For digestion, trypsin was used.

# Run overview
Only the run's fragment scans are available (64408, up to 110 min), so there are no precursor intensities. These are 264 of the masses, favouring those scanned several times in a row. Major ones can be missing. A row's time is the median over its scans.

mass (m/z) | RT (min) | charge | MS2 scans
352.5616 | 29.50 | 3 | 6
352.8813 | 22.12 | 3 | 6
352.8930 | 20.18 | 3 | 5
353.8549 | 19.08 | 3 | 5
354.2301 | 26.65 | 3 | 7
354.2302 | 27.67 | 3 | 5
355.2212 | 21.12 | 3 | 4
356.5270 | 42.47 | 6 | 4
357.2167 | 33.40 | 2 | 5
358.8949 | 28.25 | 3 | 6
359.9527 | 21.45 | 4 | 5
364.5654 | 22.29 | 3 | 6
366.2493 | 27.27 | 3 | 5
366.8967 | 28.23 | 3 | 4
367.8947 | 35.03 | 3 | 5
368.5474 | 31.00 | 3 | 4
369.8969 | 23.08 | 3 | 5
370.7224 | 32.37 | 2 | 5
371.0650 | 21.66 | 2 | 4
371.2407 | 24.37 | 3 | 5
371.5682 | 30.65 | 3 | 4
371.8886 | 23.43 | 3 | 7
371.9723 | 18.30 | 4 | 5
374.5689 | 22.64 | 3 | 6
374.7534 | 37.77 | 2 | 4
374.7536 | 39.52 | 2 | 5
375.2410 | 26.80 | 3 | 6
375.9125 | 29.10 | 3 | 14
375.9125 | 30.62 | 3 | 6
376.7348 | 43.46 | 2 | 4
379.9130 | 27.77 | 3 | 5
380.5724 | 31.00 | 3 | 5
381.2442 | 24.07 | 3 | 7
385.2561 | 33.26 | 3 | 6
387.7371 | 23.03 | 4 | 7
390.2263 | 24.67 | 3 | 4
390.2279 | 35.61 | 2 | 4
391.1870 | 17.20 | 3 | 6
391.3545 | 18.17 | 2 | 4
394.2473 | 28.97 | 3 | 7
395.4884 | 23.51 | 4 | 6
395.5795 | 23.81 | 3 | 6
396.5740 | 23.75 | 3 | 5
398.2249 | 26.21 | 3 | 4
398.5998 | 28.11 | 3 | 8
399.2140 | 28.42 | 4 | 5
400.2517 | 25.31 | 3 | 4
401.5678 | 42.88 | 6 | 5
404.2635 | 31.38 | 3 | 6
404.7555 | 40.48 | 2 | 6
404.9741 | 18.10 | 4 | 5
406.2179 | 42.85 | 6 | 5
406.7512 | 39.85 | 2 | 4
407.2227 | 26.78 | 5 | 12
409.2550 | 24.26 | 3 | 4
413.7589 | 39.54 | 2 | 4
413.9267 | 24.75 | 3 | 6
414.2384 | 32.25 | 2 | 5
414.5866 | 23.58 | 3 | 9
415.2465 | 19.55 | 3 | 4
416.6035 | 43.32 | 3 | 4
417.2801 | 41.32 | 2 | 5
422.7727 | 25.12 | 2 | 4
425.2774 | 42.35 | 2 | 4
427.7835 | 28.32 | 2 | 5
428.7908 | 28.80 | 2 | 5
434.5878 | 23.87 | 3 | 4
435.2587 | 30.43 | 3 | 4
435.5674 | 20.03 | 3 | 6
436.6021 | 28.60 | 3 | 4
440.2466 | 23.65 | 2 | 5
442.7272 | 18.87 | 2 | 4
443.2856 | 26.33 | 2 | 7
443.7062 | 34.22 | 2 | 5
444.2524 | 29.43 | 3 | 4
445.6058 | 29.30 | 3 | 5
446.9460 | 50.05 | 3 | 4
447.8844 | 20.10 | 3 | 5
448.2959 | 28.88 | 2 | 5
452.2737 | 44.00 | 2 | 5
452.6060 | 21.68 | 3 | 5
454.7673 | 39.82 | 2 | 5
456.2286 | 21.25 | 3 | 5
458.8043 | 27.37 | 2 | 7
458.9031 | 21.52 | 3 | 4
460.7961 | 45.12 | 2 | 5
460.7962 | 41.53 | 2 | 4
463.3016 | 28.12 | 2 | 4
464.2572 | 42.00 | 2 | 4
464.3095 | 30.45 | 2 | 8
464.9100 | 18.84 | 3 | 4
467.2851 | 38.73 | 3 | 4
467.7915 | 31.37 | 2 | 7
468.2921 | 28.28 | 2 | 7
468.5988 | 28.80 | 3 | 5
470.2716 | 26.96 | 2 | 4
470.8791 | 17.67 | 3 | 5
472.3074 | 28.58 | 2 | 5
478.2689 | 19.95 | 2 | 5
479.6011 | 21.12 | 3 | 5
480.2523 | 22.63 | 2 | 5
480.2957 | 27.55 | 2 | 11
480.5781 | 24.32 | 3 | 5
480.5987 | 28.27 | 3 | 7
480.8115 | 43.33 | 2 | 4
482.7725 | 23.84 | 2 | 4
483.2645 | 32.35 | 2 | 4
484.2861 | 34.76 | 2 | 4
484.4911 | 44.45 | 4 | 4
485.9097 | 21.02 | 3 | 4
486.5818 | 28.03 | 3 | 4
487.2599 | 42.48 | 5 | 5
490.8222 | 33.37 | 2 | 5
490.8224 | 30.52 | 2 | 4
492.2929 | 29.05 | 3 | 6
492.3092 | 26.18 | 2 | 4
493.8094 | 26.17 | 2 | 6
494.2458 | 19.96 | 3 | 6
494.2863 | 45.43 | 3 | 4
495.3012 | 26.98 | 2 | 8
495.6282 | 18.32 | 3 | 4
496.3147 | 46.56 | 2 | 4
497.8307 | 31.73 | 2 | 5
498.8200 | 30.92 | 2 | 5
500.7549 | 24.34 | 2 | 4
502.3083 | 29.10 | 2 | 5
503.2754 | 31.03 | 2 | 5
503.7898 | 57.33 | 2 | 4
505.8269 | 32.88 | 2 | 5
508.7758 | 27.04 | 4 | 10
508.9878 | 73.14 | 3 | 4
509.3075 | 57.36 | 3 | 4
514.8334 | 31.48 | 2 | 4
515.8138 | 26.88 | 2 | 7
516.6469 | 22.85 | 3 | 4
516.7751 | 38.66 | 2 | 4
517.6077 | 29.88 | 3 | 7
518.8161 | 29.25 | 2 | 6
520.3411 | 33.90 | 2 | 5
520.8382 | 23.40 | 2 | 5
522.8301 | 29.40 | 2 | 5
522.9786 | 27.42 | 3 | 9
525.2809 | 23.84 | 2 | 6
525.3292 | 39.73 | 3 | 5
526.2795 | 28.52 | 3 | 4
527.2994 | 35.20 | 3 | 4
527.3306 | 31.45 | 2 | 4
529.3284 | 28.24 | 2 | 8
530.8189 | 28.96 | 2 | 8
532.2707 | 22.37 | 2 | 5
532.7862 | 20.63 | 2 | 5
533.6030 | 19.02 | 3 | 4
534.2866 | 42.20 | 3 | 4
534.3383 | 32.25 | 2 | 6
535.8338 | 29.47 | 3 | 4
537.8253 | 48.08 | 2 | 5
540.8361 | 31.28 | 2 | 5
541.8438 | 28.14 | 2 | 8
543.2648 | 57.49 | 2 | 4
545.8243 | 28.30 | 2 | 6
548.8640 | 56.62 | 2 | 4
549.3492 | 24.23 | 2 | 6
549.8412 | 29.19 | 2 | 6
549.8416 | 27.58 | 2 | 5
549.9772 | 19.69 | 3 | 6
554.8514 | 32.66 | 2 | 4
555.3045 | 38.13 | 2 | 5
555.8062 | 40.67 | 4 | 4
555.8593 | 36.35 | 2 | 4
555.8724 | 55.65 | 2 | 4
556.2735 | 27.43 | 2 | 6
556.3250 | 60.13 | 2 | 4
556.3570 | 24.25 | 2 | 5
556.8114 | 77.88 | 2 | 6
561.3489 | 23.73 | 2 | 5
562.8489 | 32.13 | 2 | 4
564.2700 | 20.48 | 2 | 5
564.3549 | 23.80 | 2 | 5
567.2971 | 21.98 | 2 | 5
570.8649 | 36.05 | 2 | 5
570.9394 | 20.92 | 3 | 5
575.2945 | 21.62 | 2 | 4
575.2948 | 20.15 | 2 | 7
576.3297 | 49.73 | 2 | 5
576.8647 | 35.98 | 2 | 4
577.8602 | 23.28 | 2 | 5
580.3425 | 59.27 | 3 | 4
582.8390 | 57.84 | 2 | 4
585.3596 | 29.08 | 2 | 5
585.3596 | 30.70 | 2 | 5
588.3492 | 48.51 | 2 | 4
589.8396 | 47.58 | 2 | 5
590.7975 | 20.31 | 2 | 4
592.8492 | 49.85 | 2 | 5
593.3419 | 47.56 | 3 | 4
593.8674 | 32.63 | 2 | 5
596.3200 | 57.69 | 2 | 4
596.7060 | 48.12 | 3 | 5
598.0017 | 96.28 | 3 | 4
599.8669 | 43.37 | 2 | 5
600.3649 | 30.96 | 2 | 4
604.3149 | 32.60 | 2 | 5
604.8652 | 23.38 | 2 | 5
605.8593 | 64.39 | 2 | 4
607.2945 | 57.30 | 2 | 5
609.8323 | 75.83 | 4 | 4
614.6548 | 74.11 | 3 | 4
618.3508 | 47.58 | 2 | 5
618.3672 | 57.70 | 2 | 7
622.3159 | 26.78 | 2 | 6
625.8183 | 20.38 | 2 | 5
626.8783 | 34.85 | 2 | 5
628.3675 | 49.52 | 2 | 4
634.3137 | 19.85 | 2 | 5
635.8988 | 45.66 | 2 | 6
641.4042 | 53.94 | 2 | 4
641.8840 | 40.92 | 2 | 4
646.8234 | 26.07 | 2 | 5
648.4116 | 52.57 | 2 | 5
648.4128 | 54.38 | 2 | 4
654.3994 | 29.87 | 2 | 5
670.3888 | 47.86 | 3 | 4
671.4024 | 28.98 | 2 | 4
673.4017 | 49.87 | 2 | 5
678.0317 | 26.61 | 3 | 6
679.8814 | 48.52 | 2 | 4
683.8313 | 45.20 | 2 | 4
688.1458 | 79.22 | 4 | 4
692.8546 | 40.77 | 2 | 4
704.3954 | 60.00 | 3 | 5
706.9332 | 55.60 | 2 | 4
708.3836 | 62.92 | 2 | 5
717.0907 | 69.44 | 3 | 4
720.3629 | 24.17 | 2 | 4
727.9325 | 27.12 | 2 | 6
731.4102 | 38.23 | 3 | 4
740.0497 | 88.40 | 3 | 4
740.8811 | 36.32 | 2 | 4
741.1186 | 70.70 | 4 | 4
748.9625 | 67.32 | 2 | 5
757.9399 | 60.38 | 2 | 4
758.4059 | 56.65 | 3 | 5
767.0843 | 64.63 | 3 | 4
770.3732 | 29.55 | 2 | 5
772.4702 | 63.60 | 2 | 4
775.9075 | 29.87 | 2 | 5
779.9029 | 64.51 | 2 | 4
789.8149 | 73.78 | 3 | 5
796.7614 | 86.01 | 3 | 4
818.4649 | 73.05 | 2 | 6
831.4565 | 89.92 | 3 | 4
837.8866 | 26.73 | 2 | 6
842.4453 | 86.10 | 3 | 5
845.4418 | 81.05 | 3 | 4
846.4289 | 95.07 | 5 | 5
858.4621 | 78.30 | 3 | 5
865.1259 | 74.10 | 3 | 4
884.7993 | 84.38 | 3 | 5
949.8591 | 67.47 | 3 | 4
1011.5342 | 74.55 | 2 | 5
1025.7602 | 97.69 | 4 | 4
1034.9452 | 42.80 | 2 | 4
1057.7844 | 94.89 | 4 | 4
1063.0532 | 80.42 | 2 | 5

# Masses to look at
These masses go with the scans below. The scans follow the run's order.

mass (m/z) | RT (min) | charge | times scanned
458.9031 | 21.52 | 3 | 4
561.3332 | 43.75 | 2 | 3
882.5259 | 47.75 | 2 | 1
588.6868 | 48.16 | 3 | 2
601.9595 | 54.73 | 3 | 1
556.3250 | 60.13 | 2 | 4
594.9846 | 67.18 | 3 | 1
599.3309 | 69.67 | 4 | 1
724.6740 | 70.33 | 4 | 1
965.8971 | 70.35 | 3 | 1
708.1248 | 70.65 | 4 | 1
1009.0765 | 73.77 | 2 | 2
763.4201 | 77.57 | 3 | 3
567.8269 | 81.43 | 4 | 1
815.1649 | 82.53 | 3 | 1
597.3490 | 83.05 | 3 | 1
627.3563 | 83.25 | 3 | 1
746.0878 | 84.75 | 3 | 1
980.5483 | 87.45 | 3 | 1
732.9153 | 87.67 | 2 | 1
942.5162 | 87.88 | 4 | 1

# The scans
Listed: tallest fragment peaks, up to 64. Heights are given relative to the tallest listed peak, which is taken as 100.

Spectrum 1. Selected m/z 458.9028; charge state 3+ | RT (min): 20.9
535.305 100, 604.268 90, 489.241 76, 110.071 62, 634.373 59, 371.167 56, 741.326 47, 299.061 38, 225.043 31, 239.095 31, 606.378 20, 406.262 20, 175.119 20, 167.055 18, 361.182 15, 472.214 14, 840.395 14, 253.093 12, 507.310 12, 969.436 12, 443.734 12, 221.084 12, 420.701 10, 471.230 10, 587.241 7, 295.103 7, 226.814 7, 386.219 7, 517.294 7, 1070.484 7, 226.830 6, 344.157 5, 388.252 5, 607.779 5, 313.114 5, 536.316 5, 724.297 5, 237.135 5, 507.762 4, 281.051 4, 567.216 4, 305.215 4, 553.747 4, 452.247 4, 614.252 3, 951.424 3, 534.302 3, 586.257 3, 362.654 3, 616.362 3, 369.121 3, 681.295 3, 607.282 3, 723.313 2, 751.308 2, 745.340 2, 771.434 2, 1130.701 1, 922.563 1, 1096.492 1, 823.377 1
Candidate peptides:
#1 [+304.2071]-TEVHDQGER: 99%
Fragment matches: 535.305: b2; 604.268: y5; 489.241: y4; 110.071: immonium H; 634.373: b3; 371.167: y6 2+; 741.326: y6; 606.378: a3; 406.262: b1; 175.119: y1; 361.182: y3; 472.214: y4-NH3; 840.395: y7; 253.093: internal HD; 507.310: a2; 969.436: y8; 443.734: b5 2+; 420.701: y7 2+; 471.230: y4-H2O; 587.241: y5-NH3; 386.219: b4 2+; 517.294: b2-H2O; 344.157: y3-NH3; 724.297: y6-NH3; 237.135: internal VH; 507.762: b6 2+; 305.215: tag ion; 951.424: y8-H2O; 586.257: y5-H2O; 362.654: y6-NH3 2+; 616.362: b3-H2O; 723.313: y6-H2O; 771.434: b4

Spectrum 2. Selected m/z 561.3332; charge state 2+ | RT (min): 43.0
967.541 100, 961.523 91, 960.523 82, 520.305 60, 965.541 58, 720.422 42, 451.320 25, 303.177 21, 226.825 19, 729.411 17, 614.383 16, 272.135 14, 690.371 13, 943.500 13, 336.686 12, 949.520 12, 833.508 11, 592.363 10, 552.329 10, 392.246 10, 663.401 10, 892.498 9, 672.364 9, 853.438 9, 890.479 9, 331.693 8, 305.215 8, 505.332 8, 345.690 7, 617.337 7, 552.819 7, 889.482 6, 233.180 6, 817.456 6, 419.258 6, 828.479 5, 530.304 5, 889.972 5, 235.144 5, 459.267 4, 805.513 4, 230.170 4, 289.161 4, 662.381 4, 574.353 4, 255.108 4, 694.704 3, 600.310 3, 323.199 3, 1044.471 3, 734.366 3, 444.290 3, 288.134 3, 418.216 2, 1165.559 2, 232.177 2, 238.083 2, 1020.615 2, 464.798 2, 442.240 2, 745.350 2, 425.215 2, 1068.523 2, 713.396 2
Candidate peptides:
#1 [+304.2071]-SLSAGINR: 99%
Fragment matches: 720.422: b5; 272.135: y2-NH3; 833.508: b6; 592.363: b3; 552.329: precursor-H2O 2+; 392.246: b1; 663.401: b4; 305.215: tag ion; 505.332: b2; 617.337: y6; 552.819: precursor-NH3 2+; 530.304: y5; 459.267: y4; 805.513: a6; 289.161: y2; 574.353: b3-H2O; 600.310: y6-NH3; 442.240: y4-NH3; 713.396: y7-NH3

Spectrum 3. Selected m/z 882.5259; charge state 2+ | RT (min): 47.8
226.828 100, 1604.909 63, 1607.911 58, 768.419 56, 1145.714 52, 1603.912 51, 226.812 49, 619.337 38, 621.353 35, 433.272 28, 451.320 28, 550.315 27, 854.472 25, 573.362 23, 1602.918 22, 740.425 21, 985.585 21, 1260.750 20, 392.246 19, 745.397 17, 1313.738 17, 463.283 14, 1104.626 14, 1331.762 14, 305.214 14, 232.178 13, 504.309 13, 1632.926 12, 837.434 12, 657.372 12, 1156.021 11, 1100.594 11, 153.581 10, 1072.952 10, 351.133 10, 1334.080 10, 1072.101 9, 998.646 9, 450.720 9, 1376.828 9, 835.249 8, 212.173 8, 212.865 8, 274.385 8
Candidate peptides:
#1 [+304.2071]-QAN[+0.9840]FK[+304.2071]DK[+304.2071]: 99%
Fragment matches: 1145.714: y4; 619.337: b3; 433.272: b1; 451.320: y1; 573.362: y4 2+; 1260.750: y5; 1313.738: b6; 1331.762: y6; 305.214: tag ion; 504.309: b2; 657.372: b6 2+; 998.646: y3

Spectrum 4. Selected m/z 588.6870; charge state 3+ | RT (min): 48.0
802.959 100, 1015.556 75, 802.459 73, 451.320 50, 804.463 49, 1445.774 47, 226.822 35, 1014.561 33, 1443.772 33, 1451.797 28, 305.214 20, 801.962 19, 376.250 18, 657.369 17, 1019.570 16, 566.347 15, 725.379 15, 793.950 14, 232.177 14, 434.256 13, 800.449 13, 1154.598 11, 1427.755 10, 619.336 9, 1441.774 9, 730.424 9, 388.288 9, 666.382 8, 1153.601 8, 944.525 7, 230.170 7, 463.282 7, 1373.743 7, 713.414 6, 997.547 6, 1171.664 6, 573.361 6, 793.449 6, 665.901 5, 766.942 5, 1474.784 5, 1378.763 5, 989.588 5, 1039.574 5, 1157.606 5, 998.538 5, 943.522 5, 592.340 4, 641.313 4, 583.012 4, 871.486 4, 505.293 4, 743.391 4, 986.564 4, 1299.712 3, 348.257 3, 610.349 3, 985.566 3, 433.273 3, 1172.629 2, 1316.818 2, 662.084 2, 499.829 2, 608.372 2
The same neutral mass as scan 3, at another charge and at about the same time. A modification may sit on another residue here, which would move the fragments between the two sites. Recurring here: scan 3's b3, b6 2+, y1 and y4 2+.
Candidate peptides:
#1 [+304.2071]-Q[+0.9840]ANFK[+304.2071]DK[+304.2071]: 90%
Fragment matches: 451.320: y1; 305.214: tag ion; 657.369: b6 2+; 566.347: y2; 434.256: b1; 619.336: b3; 573.361: y4 2+; 665.901: y6 2+; 583.012: precursor-NH3 3+; 505.293: b2; 499.829: y3 2+

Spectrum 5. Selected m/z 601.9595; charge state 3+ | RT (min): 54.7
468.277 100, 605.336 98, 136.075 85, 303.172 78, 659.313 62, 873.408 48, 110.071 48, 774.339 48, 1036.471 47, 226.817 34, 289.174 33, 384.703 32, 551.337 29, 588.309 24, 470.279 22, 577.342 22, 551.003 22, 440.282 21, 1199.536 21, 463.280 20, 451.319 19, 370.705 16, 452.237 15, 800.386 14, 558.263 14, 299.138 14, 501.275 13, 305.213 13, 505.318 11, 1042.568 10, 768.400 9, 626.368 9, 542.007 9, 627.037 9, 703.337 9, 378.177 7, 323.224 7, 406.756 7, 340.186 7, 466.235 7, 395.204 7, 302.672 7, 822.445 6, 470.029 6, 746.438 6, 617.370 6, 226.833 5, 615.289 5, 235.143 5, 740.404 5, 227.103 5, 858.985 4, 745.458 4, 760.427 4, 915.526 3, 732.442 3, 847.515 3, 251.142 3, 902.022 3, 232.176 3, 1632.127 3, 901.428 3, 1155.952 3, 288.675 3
Candidate peptides:
#1 [+304.2071]-YHYYVDTYGYR: 99%
Fragment matches: 468.277: b1; 605.336: b2; 136.075: immonium Y; 303.172: b2 2+; 659.313: y5; 873.408: y7; 110.071: immonium H; 774.339: y6; 1036.471: y8; 384.703: b3 2+; 577.342: a2; 440.282: a1; 1199.536: y9; 558.263: y4; 305.213: tag ion; 768.400: b3; 378.177: y3-NH3; 466.235: b4 2+; 395.204: y3; 740.404: a3

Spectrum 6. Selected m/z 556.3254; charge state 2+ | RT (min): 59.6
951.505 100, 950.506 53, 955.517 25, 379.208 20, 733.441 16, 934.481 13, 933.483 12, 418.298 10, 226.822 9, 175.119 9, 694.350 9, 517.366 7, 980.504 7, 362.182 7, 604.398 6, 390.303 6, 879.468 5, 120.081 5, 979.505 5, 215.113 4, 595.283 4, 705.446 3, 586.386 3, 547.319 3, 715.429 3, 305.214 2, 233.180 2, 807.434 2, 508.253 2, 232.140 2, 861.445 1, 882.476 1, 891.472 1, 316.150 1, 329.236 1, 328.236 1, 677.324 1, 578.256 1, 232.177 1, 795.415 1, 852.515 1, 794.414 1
Candidate peptides:
#1 [+304.2071]-IVSEFGR: 99%
Fragment matches: 379.208: y3; 733.441: b4; 418.298: b1; 175.119: y1; 694.350: y6; 517.366: b2; 362.182: y3-NH3; 604.398: b3; 390.303: a1; 120.081: immonium F; 215.113: y2-NH3; 595.283: y5; 705.446: a4; 586.386: b3-H2O; 547.319: precursor-H2O 2+; 715.429: b4-H2O; 305.214: tag ion; 508.253: y4; 232.140: y2; 316.150: internal VSE; 677.324: y6-NH3; 578.256: y5-NH3

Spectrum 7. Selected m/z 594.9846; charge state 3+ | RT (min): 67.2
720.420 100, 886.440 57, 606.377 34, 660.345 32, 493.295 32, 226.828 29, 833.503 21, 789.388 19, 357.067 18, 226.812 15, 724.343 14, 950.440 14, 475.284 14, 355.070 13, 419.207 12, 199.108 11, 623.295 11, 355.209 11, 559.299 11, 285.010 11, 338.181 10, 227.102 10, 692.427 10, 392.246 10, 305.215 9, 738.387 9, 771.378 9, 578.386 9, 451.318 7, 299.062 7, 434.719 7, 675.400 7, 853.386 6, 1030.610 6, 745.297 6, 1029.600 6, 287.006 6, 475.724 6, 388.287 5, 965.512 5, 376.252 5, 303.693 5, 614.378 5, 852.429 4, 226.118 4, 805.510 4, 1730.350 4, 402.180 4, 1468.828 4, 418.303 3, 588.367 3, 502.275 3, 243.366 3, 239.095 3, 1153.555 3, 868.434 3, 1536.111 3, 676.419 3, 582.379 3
Candidate peptides:
#1 [+304.2071]-STLNLPETGFPM[+15.9949]R: 99%
Fragment matches: 720.420: b4; 886.440: y8-CH4SO; 606.377: b3; 660.345: y6-CH4SO; 493.295: b2; 833.503: b5; 789.388: y7-CH4SO; 724.343: y6; 950.440: y8; 475.284: b2-H2O; 419.207: y3; 199.108: internal PE-CO; 623.295: y5; 355.209: y3-CH4SO; 559.299: y5-CH4SO; 227.102: internal PE; 692.427: a4; 392.246: b1; 305.215: tag ion; 578.386: a3; 853.386: y7; 475.724: y8 2+; 805.510: a5; 402.180: y3-NH3; 588.367: b3-H2O; 502.275: y4-CH4SO

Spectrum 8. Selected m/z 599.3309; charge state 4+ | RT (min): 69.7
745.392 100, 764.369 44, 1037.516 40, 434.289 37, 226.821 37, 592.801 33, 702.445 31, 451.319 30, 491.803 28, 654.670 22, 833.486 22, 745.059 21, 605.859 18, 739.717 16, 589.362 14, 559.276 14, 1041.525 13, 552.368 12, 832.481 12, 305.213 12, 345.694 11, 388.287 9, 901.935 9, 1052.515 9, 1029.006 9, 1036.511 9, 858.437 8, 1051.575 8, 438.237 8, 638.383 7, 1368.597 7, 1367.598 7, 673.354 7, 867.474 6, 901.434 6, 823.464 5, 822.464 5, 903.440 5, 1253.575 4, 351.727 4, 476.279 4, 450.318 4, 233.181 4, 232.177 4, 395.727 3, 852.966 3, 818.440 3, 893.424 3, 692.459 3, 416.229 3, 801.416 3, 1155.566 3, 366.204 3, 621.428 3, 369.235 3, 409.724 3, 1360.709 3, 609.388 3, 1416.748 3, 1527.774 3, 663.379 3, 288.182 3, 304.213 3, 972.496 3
Candidate peptides:
#1 [+304.2071]-GGRDQGPPDLDDIFRK[+304.2071]: 99%
Fragment matches: 764.369: b12 2+; 434.289: y4 2+; 592.801: b9 2+; 451.319: y1; 491.803: y5 2+; 605.859: y7 2+; 305.213: tag ion; 345.694: b4 2+; 858.437: b6-NH3; 438.237: b6 2+; 673.354: b4-NH3; 852.966: y12 2+; 818.440: b5; 801.416: b5-NH3; 369.235: y3-NH3 2+; 409.724: b5 2+; 288.182: b3 2+; 304.213: y2 2+; 972.496: b15 2+

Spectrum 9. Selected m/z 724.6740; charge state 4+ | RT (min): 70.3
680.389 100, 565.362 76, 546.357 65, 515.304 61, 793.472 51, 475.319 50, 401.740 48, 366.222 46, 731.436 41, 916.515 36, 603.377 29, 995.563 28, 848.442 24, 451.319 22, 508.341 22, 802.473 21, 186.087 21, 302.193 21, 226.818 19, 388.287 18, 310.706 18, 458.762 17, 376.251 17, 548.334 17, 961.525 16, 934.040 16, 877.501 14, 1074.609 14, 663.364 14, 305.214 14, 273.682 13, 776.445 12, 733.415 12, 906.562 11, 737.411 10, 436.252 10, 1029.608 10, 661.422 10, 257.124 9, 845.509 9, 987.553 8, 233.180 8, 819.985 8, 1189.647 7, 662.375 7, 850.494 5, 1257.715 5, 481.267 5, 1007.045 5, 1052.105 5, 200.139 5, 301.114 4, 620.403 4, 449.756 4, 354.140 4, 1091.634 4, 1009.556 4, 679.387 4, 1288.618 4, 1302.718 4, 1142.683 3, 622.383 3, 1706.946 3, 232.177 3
Candidate peptides:
#1 [+304.2071]-AVAGQANLLDK[+304.2071]DGQIIDGGK[+304.2071]: 99%
Fragment matches: 680.389: y4; 565.362: y3; 546.357: b3; 793.472: y5; 475.319: b2; 731.436: b5; 916.515: b7; 603.377: b4; 995.563: b14 2+; 451.319: y1; 508.341: y2; 802.473: b6; 186.087: internal GQ; 376.251: b1; 548.334: y3-NH3; 934.040: y12 2+; 877.501: y11 2+; 1074.609: y8-NH3; 663.364: y4-NH3; 305.214: tag ion; 776.445: y5-NH3; 733.415: internal K[+304.2071]DGQ; 906.562: y6; 1029.608: b8; 661.422: internal LDK[+304.2071]; 257.124: internal AGQ; 845.509: b11 2+; 819.985: y10 2+; 1189.647: y9-NH3; 662.375: y4-H2O; 1257.715: b10; 1052.105: b15 2+; 301.114: internal DGQ; 1091.634: y8; 1142.683: b9

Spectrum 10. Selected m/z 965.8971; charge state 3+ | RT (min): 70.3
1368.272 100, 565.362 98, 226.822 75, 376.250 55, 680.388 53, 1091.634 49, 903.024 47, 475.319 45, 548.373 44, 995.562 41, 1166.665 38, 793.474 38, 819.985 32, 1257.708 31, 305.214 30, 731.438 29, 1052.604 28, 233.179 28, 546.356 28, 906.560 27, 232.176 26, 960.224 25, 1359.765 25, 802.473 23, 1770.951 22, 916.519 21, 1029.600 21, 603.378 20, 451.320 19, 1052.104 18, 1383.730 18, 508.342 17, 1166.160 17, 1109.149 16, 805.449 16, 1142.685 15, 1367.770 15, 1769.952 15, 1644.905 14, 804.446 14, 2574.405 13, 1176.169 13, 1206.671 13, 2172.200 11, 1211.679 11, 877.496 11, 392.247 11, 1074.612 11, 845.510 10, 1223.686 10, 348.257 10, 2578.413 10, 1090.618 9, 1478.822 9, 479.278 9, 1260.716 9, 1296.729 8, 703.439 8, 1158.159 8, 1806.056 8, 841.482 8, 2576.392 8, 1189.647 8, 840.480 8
Same neutral mass as scan 9, at another charge and at about the same time. Shared peaks include that scan's y2, y3, y4, y5, y6, y8, y10 2+ and y11 2+.
Candidate peptides:
#1 [+304.2071]-AVAGQANLLDK[+304.2071]DGQIIDGGK[+304.2071]: 99%
Fragment matches: 565.362: y3; 376.250: b1; 680.388: y4; 1091.634: y8; 903.024: b12 2+; 475.319: b2; 995.562: b14 2+; 1166.665: y17-H2O 2+; 793.474: y5; 819.985: y10 2+; 1257.708: b10; 305.214: tag ion; 731.438: b5; 1052.604: b15 2+ isotope; 546.356: b3; 906.560: y6; 960.224: precursor-NH3 3+; 802.473: b6; 916.519: b7; 1029.600: b8; 603.378: b4; 451.320: y1; 1052.104: b15 2+; 508.342: y2; 1166.160: b17 2+; 1142.685: b9; 1206.671: y9; 877.496: y11 2+; 1074.612: y8-NH3; 845.510: b11 2+; 348.257: a1; 1260.716: y19 2+; 703.439: a5; 1189.647: y9-NH3

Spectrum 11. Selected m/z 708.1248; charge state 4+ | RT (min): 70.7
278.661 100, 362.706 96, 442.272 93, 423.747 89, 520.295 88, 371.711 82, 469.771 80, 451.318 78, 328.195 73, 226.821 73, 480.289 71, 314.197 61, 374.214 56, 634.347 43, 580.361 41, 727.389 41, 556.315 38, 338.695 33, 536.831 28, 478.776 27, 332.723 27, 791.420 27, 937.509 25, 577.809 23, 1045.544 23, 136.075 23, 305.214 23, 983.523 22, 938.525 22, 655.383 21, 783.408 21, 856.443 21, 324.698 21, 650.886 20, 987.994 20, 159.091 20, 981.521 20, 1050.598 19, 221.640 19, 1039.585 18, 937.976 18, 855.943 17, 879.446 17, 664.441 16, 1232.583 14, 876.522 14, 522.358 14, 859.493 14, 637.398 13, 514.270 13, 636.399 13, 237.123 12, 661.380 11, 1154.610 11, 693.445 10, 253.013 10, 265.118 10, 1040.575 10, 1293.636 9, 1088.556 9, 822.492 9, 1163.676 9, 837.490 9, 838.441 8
Candidate peptides:
#1 [+304.2071]-HNVSLTYEQWLDYPDGRK[+304.2071]: 99%
Fragment matches: 278.661: b2 2+; 362.706: b4-H2O 2+; 442.272: b1; 520.295: y6 2+; 371.711: b4 2+; 469.771: b6-H2O 2+; 451.318: y1; 328.195: b3 2+; 634.347: y8 2+; 727.389: y9 2+; 556.315: b2; 478.776: b6 2+; 332.723: y3 2+; 791.420: y10 2+; 577.809: y7 2+; 136.075: immonium Y; 305.214: tag ion; 655.383: b3; 856.443: y11 2+ isotope; 987.994: y13 2+; 159.091: immonium W; 221.640: b1 2+; 1039.585: y6; 855.943: y11 2+; 664.441: y3; 876.522: y5; 859.493: y5-NH3; 237.123: internal TY-CO; 1154.610: y7; 265.118: internal TY; 837.490: b5-H2O; 838.441: b11 2+
Likely also present: [+304.2071]-HPHAVLLLDEIEK[+304.2071], charge 3, m/z 708.09; its peaks: 580.361: y2; 693.445: y3; 822.492: y4; 937.509: y5; 1050.598: y6; 1163.676: y7

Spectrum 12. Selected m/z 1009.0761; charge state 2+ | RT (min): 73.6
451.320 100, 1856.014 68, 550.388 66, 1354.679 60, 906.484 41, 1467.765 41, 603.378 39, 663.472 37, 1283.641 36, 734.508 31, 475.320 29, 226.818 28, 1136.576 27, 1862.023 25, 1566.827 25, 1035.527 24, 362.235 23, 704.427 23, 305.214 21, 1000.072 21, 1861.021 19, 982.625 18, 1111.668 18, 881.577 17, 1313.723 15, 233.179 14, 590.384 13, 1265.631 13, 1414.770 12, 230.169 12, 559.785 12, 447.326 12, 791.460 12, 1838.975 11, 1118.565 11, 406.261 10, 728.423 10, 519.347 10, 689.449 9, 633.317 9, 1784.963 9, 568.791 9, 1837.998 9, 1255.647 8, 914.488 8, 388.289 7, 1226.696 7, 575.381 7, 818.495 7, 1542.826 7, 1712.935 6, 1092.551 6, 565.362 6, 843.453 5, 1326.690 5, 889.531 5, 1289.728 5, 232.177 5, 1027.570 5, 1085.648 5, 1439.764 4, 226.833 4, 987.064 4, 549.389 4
Candidate peptides:
#1 [+304.2071]-GLQTSDETFAIVK[+304.2071]: 99%
Fragment matches: 451.320: y1; 550.388: y2; 1354.679: b10; 906.484: b6; 1467.765: b11; 603.378: b3; 663.472: y3; 1283.641: b9; 734.508: y4; 475.320: b2; 1136.576: b8; 1566.827: b12; 1035.527: b7; 362.235: b1; 704.427: b4; 305.214: tag ion; 1000.072: precursor-H2O 2+; 982.625: y6; 1111.668: y7; 881.577: y5; 1313.723: y9; 1265.631: b9-H2O; 1414.770: y10; 447.326: a2; 791.460: b5; 1118.565: b8-H2O; 1255.647: a9; 1226.696: y8; 575.381: a3; 1542.826: y11; 1326.690: a10; 1439.764: a11
Likely also present: [+304.2071]-TIAVEATLADYNK[+304.2071], charge 2, m/z 1009.08; its peaks: 519.347: b2; 565.362: y2; 590.384: b3; 689.449: b4; 728.423: y3; 818.495: b5; 843.453: y4; 889.531: b6; 914.488: y5; 1027.570: y6; 1289.728: b10

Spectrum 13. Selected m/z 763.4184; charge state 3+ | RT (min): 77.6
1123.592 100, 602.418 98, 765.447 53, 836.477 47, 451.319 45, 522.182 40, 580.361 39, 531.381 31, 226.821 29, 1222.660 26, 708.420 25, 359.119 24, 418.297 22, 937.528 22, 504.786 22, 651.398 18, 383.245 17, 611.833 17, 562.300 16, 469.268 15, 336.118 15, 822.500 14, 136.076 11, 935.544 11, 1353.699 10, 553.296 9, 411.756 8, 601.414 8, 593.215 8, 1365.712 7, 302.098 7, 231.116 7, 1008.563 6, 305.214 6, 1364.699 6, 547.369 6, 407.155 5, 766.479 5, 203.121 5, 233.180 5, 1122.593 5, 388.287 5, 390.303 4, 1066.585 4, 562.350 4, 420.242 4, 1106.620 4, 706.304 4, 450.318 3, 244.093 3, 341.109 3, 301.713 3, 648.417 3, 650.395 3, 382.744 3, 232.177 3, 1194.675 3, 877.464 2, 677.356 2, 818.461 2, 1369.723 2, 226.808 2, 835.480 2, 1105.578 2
Candidate peptides:
#1 [+304.2071]-IIAYGDADVMVAGGAEK[+304.2071]: 99%
Fragment matches: 1123.592: b8; 602.418: b3; 765.447: y5; 836.477: y6; 451.319: y1; 580.361: y2; 531.381: b2; 1222.660: b9; 708.420: y4; 359.119: internal GDAD; 418.297: b1; 937.528: b6; 651.398: y3; 336.118: internal YGD; 822.500: b5; 136.076: immonium Y; 935.544: y7; 1353.699: b10; 302.098: internal DAD; 231.116: internal VM; 1008.563: b7; 305.214: tag ion; 407.155: internal AYGD; 203.121: internal VM-CO; 390.303: a1; 1066.585: y8; 562.350: y2-H2O; 244.093: internal GDA; 818.461: y6-H2O; 1105.578: b8-H2O

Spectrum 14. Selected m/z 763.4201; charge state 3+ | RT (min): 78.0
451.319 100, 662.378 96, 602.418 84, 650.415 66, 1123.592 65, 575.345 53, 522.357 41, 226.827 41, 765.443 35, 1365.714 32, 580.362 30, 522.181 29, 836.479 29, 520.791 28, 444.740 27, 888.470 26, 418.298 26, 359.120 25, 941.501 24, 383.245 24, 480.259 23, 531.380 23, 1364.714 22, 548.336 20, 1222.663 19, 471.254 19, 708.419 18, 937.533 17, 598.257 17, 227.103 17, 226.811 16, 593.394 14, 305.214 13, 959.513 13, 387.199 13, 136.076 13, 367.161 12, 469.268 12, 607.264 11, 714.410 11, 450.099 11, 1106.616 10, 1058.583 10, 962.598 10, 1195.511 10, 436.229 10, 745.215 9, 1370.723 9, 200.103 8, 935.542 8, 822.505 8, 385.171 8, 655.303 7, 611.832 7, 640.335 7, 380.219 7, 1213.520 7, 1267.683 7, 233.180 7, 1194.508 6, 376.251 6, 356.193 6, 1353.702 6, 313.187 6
Same precursor as scan 13 and at about the same time. The peaks in common include that scan's b9, b10, y1, y2, y4, y5, y6 and y7.
Candidate peptides:
#1 [+304.2071]-IIAYGDADVMVAGGAEK[+304.2071]: 99%
Fragment matches: 451.319: y1; 602.418: b3; 1123.592: b8; 765.443: y5; 580.362: y2; 836.479: y6; 418.298: b1; 359.120: internal GDAD; 531.380: b2; 1222.663: b9; 708.419: y4; 937.533: b6; 305.214: tag ion; 136.076: immonium Y; 935.542: y7; 822.505: b5; 1353.702: b10

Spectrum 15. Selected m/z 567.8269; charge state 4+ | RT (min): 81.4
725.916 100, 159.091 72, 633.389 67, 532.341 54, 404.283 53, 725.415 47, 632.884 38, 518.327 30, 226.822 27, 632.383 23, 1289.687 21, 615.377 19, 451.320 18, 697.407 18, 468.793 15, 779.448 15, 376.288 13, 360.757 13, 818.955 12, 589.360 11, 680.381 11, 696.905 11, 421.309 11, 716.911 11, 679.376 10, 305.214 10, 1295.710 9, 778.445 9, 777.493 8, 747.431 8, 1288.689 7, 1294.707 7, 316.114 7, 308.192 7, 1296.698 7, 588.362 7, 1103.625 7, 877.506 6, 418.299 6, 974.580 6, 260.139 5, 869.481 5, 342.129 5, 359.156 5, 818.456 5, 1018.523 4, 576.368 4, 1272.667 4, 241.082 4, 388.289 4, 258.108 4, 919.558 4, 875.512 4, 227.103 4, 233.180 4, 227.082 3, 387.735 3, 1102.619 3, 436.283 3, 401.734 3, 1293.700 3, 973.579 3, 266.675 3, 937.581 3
Candidate peptides:
#1 [+304.2071]-VQTWGEEVVSEIRK[+304.2071]: 99%
Fragment matches: 159.091: immonium W; 633.389: b3; 532.341: b2; 404.283: b1; 725.415: y10 2+; 518.327: y6 2+; 632.383: y8 2+; 615.377: b3-H2O; 451.320: y1; 697.407: y9 2+ isotope; 468.793: y5 2+; 376.288: a1; 360.757: y3 2+; 696.905: y9 2+; 305.214: tag ion; 316.114: internal GEE; 818.456: y11 2+; 919.558: y5-NH3

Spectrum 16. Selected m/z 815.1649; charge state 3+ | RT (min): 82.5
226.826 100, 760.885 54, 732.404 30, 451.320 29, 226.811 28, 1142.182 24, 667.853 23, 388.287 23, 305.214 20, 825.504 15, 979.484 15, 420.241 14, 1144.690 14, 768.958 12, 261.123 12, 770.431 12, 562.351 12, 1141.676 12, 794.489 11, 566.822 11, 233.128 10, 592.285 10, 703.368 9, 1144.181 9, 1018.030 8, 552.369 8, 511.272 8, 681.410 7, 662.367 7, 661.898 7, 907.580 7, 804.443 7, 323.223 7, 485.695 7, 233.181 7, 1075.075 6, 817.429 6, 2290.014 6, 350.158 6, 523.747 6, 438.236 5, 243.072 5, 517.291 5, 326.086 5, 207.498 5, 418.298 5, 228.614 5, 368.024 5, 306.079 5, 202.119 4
Candidate peptides:
#1 [+304.2071]-DLELK[+304.2071]DTLILETK[+304.2071]: 99%
Fragment matches: 451.320: y1; 305.214: tag ion; 825.504: b9 2+; 420.241: b1; 768.958: b8 2+; 794.489: y4; 552.369: y2; 681.410: y3; 662.367: b3; 661.898: b6 2+; 907.580: y5

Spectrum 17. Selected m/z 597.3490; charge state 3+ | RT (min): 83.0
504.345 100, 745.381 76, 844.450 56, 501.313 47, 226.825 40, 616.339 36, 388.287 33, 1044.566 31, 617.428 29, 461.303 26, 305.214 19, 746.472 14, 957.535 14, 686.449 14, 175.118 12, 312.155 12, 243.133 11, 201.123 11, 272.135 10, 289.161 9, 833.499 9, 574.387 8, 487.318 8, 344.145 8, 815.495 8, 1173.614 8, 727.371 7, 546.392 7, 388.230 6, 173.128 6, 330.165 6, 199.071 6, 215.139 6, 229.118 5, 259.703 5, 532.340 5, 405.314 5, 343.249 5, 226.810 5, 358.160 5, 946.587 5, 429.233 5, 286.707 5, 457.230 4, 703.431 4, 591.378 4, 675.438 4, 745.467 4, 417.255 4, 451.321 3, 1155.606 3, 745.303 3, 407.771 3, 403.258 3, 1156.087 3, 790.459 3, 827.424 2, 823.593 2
Candidate peptides:
#1 AK[+304.2071]LESLVEDLVNR: 99%
Fragment matches: 504.345: b2; 745.381: y6; 844.450: y7; 501.313: y4; 616.339: y5; 1044.566: y9; 617.428: b3; 305.214: tag ion; 746.472: b4; 957.535: y8; 175.118: y1; 312.155: internal LES-H2O; 243.133: internal LE; 201.123: internal SL; 272.135: y2-NH3; 289.161: y2; 833.499: b5; 487.318: b2-NH3; 344.145: internal VED; 815.495: b5-H2O; 1173.614: y10; 727.371: y6-H2O; 546.392: internal K[+304.2071]L; 388.230: y3; 173.128: internal SL-CO; 330.165: internal LES; 215.139: internal LE-CO; 229.118: internal VE; 358.160: internal EDL; 946.587: b6; 429.233: internal ESLV; 457.230: internal LVED; 675.438: internal K[+304.2071]LE; 417.255: b5 2+; 1155.606: y10-H2O; 827.424: y7-NH3

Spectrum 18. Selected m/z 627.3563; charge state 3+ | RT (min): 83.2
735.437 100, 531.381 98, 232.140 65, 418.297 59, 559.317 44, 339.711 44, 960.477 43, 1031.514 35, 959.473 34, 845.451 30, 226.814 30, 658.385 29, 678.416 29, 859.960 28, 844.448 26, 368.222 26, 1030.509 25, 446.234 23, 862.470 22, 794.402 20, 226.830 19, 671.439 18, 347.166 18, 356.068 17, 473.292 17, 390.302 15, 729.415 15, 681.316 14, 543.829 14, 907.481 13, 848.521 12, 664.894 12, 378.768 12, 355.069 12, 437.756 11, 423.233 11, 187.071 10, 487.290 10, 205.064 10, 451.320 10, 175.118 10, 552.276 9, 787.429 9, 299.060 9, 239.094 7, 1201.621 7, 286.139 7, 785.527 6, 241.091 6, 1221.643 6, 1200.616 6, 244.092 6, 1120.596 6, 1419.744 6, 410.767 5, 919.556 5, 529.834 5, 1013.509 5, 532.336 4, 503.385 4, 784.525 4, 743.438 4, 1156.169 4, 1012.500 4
Candidate peptides:
#1 [+304.2071]-RGIENVIIEEFTR: 90%
Fragment matches: 794.402: y6; 729.415: b10 2+; 681.316: y5; 543.829: b7 2+; 907.481: y7; 664.894: b9 2+; 437.756: b5 2+; 423.233: y3; 487.290: b6 2+; 175.118: y1; 552.276: y4; 1120.596: y9; 1419.744: y12; 743.438: b4-NH3
Likely also present: [+304.2071]-LIM[+15.9949]GLADGEVLVDGR, charge 3, m/z 626.68; its peaks: 232.140: y2; 347.166: y3; 446.234: y4; 531.381: b2; 559.317: y5; 658.385: y6; 678.416: b3; 735.437: b4; 787.429: y7; 844.448: y8; 848.521: b5; 919.556: b6; 959.473: y9; 1030.509: y10; 1200.616: y12

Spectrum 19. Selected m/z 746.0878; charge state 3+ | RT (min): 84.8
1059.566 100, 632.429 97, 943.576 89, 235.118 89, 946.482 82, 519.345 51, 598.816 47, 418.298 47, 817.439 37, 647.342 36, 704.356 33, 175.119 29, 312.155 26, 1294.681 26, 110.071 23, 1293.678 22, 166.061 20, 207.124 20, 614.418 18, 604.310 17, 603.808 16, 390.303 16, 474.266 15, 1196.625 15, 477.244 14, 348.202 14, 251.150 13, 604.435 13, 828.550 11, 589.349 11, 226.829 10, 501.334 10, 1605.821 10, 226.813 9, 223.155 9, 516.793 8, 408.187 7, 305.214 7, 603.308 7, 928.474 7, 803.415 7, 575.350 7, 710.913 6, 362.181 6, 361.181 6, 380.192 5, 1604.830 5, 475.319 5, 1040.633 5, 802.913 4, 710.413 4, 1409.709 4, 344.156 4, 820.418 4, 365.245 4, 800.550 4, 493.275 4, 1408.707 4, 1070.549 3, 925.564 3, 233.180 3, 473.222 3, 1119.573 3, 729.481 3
Candidate peptides:
#1 [+304.2071]-ITLPVDPHLEITEIADR: 99%
Fragment matches: 1059.566: y9; 632.429: b3; 943.576: b6; 235.118: internal PH; 946.482: y8; 519.345: b2; 598.816: y10 2+; 418.298: b1; 817.439: y7; 647.342: y11 2+; 704.356: y6; 175.119: y1; 312.155: internal PVD; 1294.681: y11 isotope; 110.071: immonium H; 1293.678: y11; 207.124: internal PH-CO; 614.418: b3-H2O; 390.303: a1; 474.266: y4; 1196.625: y10; 477.244: internal PHLE; 348.202: internal PHL; 251.150: internal HL; 604.435: a3; 828.550: b5; 589.349: b8 2+; 501.334: b2-H2O; 223.155: internal HL-CO; 305.214: tag ion; 603.308: y5; 928.474: y8-H2O; 803.415: y14 2+ isotope; 710.913: b10 2+ isotope; 362.181: internal HLE-H2O; 361.181: y3; 380.192: internal HLE; 1604.830: y14; 1040.633: b7; 802.913: y14 2+; 710.413: b10 2+; 1409.709: y12 isotope; 344.156: y3-NH3; 800.550: a5; 493.275: internal HLEI; 1408.707: y12; 925.564: b6-H2O; 473.222: internal EITE; 729.481: b4

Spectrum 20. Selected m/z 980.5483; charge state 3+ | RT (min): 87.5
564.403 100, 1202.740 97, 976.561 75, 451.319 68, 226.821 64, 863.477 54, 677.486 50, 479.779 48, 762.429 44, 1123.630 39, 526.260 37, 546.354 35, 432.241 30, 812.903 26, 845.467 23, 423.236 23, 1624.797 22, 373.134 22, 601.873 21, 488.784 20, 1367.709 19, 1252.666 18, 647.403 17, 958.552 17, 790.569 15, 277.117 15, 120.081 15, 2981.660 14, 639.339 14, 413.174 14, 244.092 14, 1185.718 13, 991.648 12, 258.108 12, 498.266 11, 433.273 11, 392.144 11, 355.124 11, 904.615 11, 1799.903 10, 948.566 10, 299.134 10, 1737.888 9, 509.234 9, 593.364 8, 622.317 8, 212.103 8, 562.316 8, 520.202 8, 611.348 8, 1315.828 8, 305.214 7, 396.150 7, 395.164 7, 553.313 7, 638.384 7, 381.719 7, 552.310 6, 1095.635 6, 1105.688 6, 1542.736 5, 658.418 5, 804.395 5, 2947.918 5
Candidate peptides:
#1 [+304.2071]-GAITDTLFEDQEIPNSNLILK[+304.2071]: 99%
Fragment matches: 564.403: y2; 1202.740: y8; 976.561: b7; 451.319: y1; 863.477: b6; 677.486: y3; 762.429: b5; 1123.630: b8; 526.260: internal PNSNL; 546.354: b3; 845.467: b6-H2O; 1624.797: b12; 373.134: internal EDQ; 601.873: y8 2+; 1367.709: b10; 1252.666: b9; 647.403: b4; 958.552: b7-H2O; 790.569: y4; 277.117: internal FE; 120.081: immonium F; 413.174: internal PNSN; 244.092: internal DQ; 1185.718: y8-NH3; 991.648: y6; 258.108: internal QE; 433.273: b2; 392.144: internal FED; 355.124: internal EDQ-H2O; 904.615: y5; 948.566: a7; 299.134: internal PNS; 1737.888: b13; 593.364: y8-NH3 2+; 212.103: internal PN; 520.202: internal FEDQ; 1315.828: y9; 305.214: tag ion; 1095.635: a8; 1105.688: y7; 658.418: y9 2+

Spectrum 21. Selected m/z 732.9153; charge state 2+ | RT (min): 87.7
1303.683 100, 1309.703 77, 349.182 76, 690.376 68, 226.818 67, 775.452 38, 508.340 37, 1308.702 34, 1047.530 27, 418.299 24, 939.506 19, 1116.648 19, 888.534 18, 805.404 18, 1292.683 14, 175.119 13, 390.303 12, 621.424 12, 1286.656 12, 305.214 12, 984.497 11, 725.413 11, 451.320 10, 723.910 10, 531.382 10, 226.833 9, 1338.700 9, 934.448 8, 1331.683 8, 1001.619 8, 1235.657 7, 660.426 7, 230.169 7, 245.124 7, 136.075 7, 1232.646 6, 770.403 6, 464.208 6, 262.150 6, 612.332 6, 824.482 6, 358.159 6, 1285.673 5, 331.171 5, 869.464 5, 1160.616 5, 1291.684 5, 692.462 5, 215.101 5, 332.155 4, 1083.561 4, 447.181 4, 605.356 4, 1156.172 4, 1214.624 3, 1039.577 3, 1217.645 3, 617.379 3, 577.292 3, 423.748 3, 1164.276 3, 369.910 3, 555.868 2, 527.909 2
Candidate peptides:
#1 [+304.2071]-IIEDLLDSSR: 99%
Fragment matches: 349.182: y3; 690.376: y6; 775.452: b4; 1047.530: y9; 418.299: b1; 1116.648: b7; 888.534: b5; 805.404: y7; 175.119: y1; 390.303: a1; 305.214: tag ion; 723.910: precursor-H2O 2+; 531.382: b2; 934.448: y8; 1001.619: b6; 660.426: b3; 245.124: y2-NH3; 464.208: y4; 262.150: y2; 358.159: internal IED; 331.171: y3-H2O; 332.155: y3-NH3; 447.181: y4-NH3; 577.292: y5

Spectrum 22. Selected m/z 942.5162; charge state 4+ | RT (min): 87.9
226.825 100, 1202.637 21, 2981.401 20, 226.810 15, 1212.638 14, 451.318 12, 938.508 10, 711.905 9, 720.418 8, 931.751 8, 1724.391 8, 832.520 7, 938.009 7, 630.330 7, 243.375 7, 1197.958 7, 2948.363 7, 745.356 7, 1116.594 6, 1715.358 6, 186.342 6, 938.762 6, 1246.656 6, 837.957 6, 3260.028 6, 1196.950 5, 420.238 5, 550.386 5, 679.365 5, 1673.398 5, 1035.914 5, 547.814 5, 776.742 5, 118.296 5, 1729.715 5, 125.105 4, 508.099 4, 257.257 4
Candidate peptides: none found

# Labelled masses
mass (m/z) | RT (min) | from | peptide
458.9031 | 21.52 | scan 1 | [+304.2071]-TEVHDQGER
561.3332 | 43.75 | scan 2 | [+304.2071]-SLSAGINR
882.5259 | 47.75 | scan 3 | [+304.2071]-QAN[+0.9840]FK[+304.2071]DK[+304.2071]
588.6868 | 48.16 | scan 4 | [+304.2071]-Q[+0.9840]ANFK[+304.2071]DK[+304.2071]
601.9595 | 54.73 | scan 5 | [+304.2071]-YHYYVDTYGYR
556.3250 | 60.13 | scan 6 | [+304.2071]-IVSEFGR
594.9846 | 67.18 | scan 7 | [+304.2071]-STLNLPETGFPM[+15.9949]R
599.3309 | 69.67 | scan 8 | [+304.2071]-GGRDQGPPDLDDIFRK[+304.2071]
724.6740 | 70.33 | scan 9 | [+304.2071]-AVAGQANLLDK[+304.2071]DGQIIDGGK[+304.2071]
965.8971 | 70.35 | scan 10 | [+304.2071]-AVAGQANLLDK[+304.2071]DGQIIDGGK[+304.2071]
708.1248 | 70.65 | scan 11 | [+304.2071]-HNVSLTYEQWLDYPDGRK[+304.2071]
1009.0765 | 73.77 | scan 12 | [+304.2071]-GLQTSDETFAIVK[+304.2071]
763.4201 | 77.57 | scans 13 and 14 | [+304.2071]-IIAYGDADVMVAGGAEK[+304.2071]
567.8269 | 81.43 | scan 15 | [+304.2071]-VQTWGEEVVSEIRK[+304.2071]
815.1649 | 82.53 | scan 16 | [+304.2071]-DLELK[+304.2071]DTLILETK[+304.2071]
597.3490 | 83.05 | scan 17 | AK[+304.2071]LESLVEDLVNR
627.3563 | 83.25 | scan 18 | [+304.2071]-RGIENVIIEEFTR
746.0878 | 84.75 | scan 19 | [+304.2071]-ITLPVDPHLEITEIADR
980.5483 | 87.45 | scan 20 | [+304.2071]-GAITDTLFEDQEIPNSNLILK[+304.2071]
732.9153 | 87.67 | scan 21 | [+304.2071]-IIEDLLDSSR
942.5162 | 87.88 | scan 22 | not assigned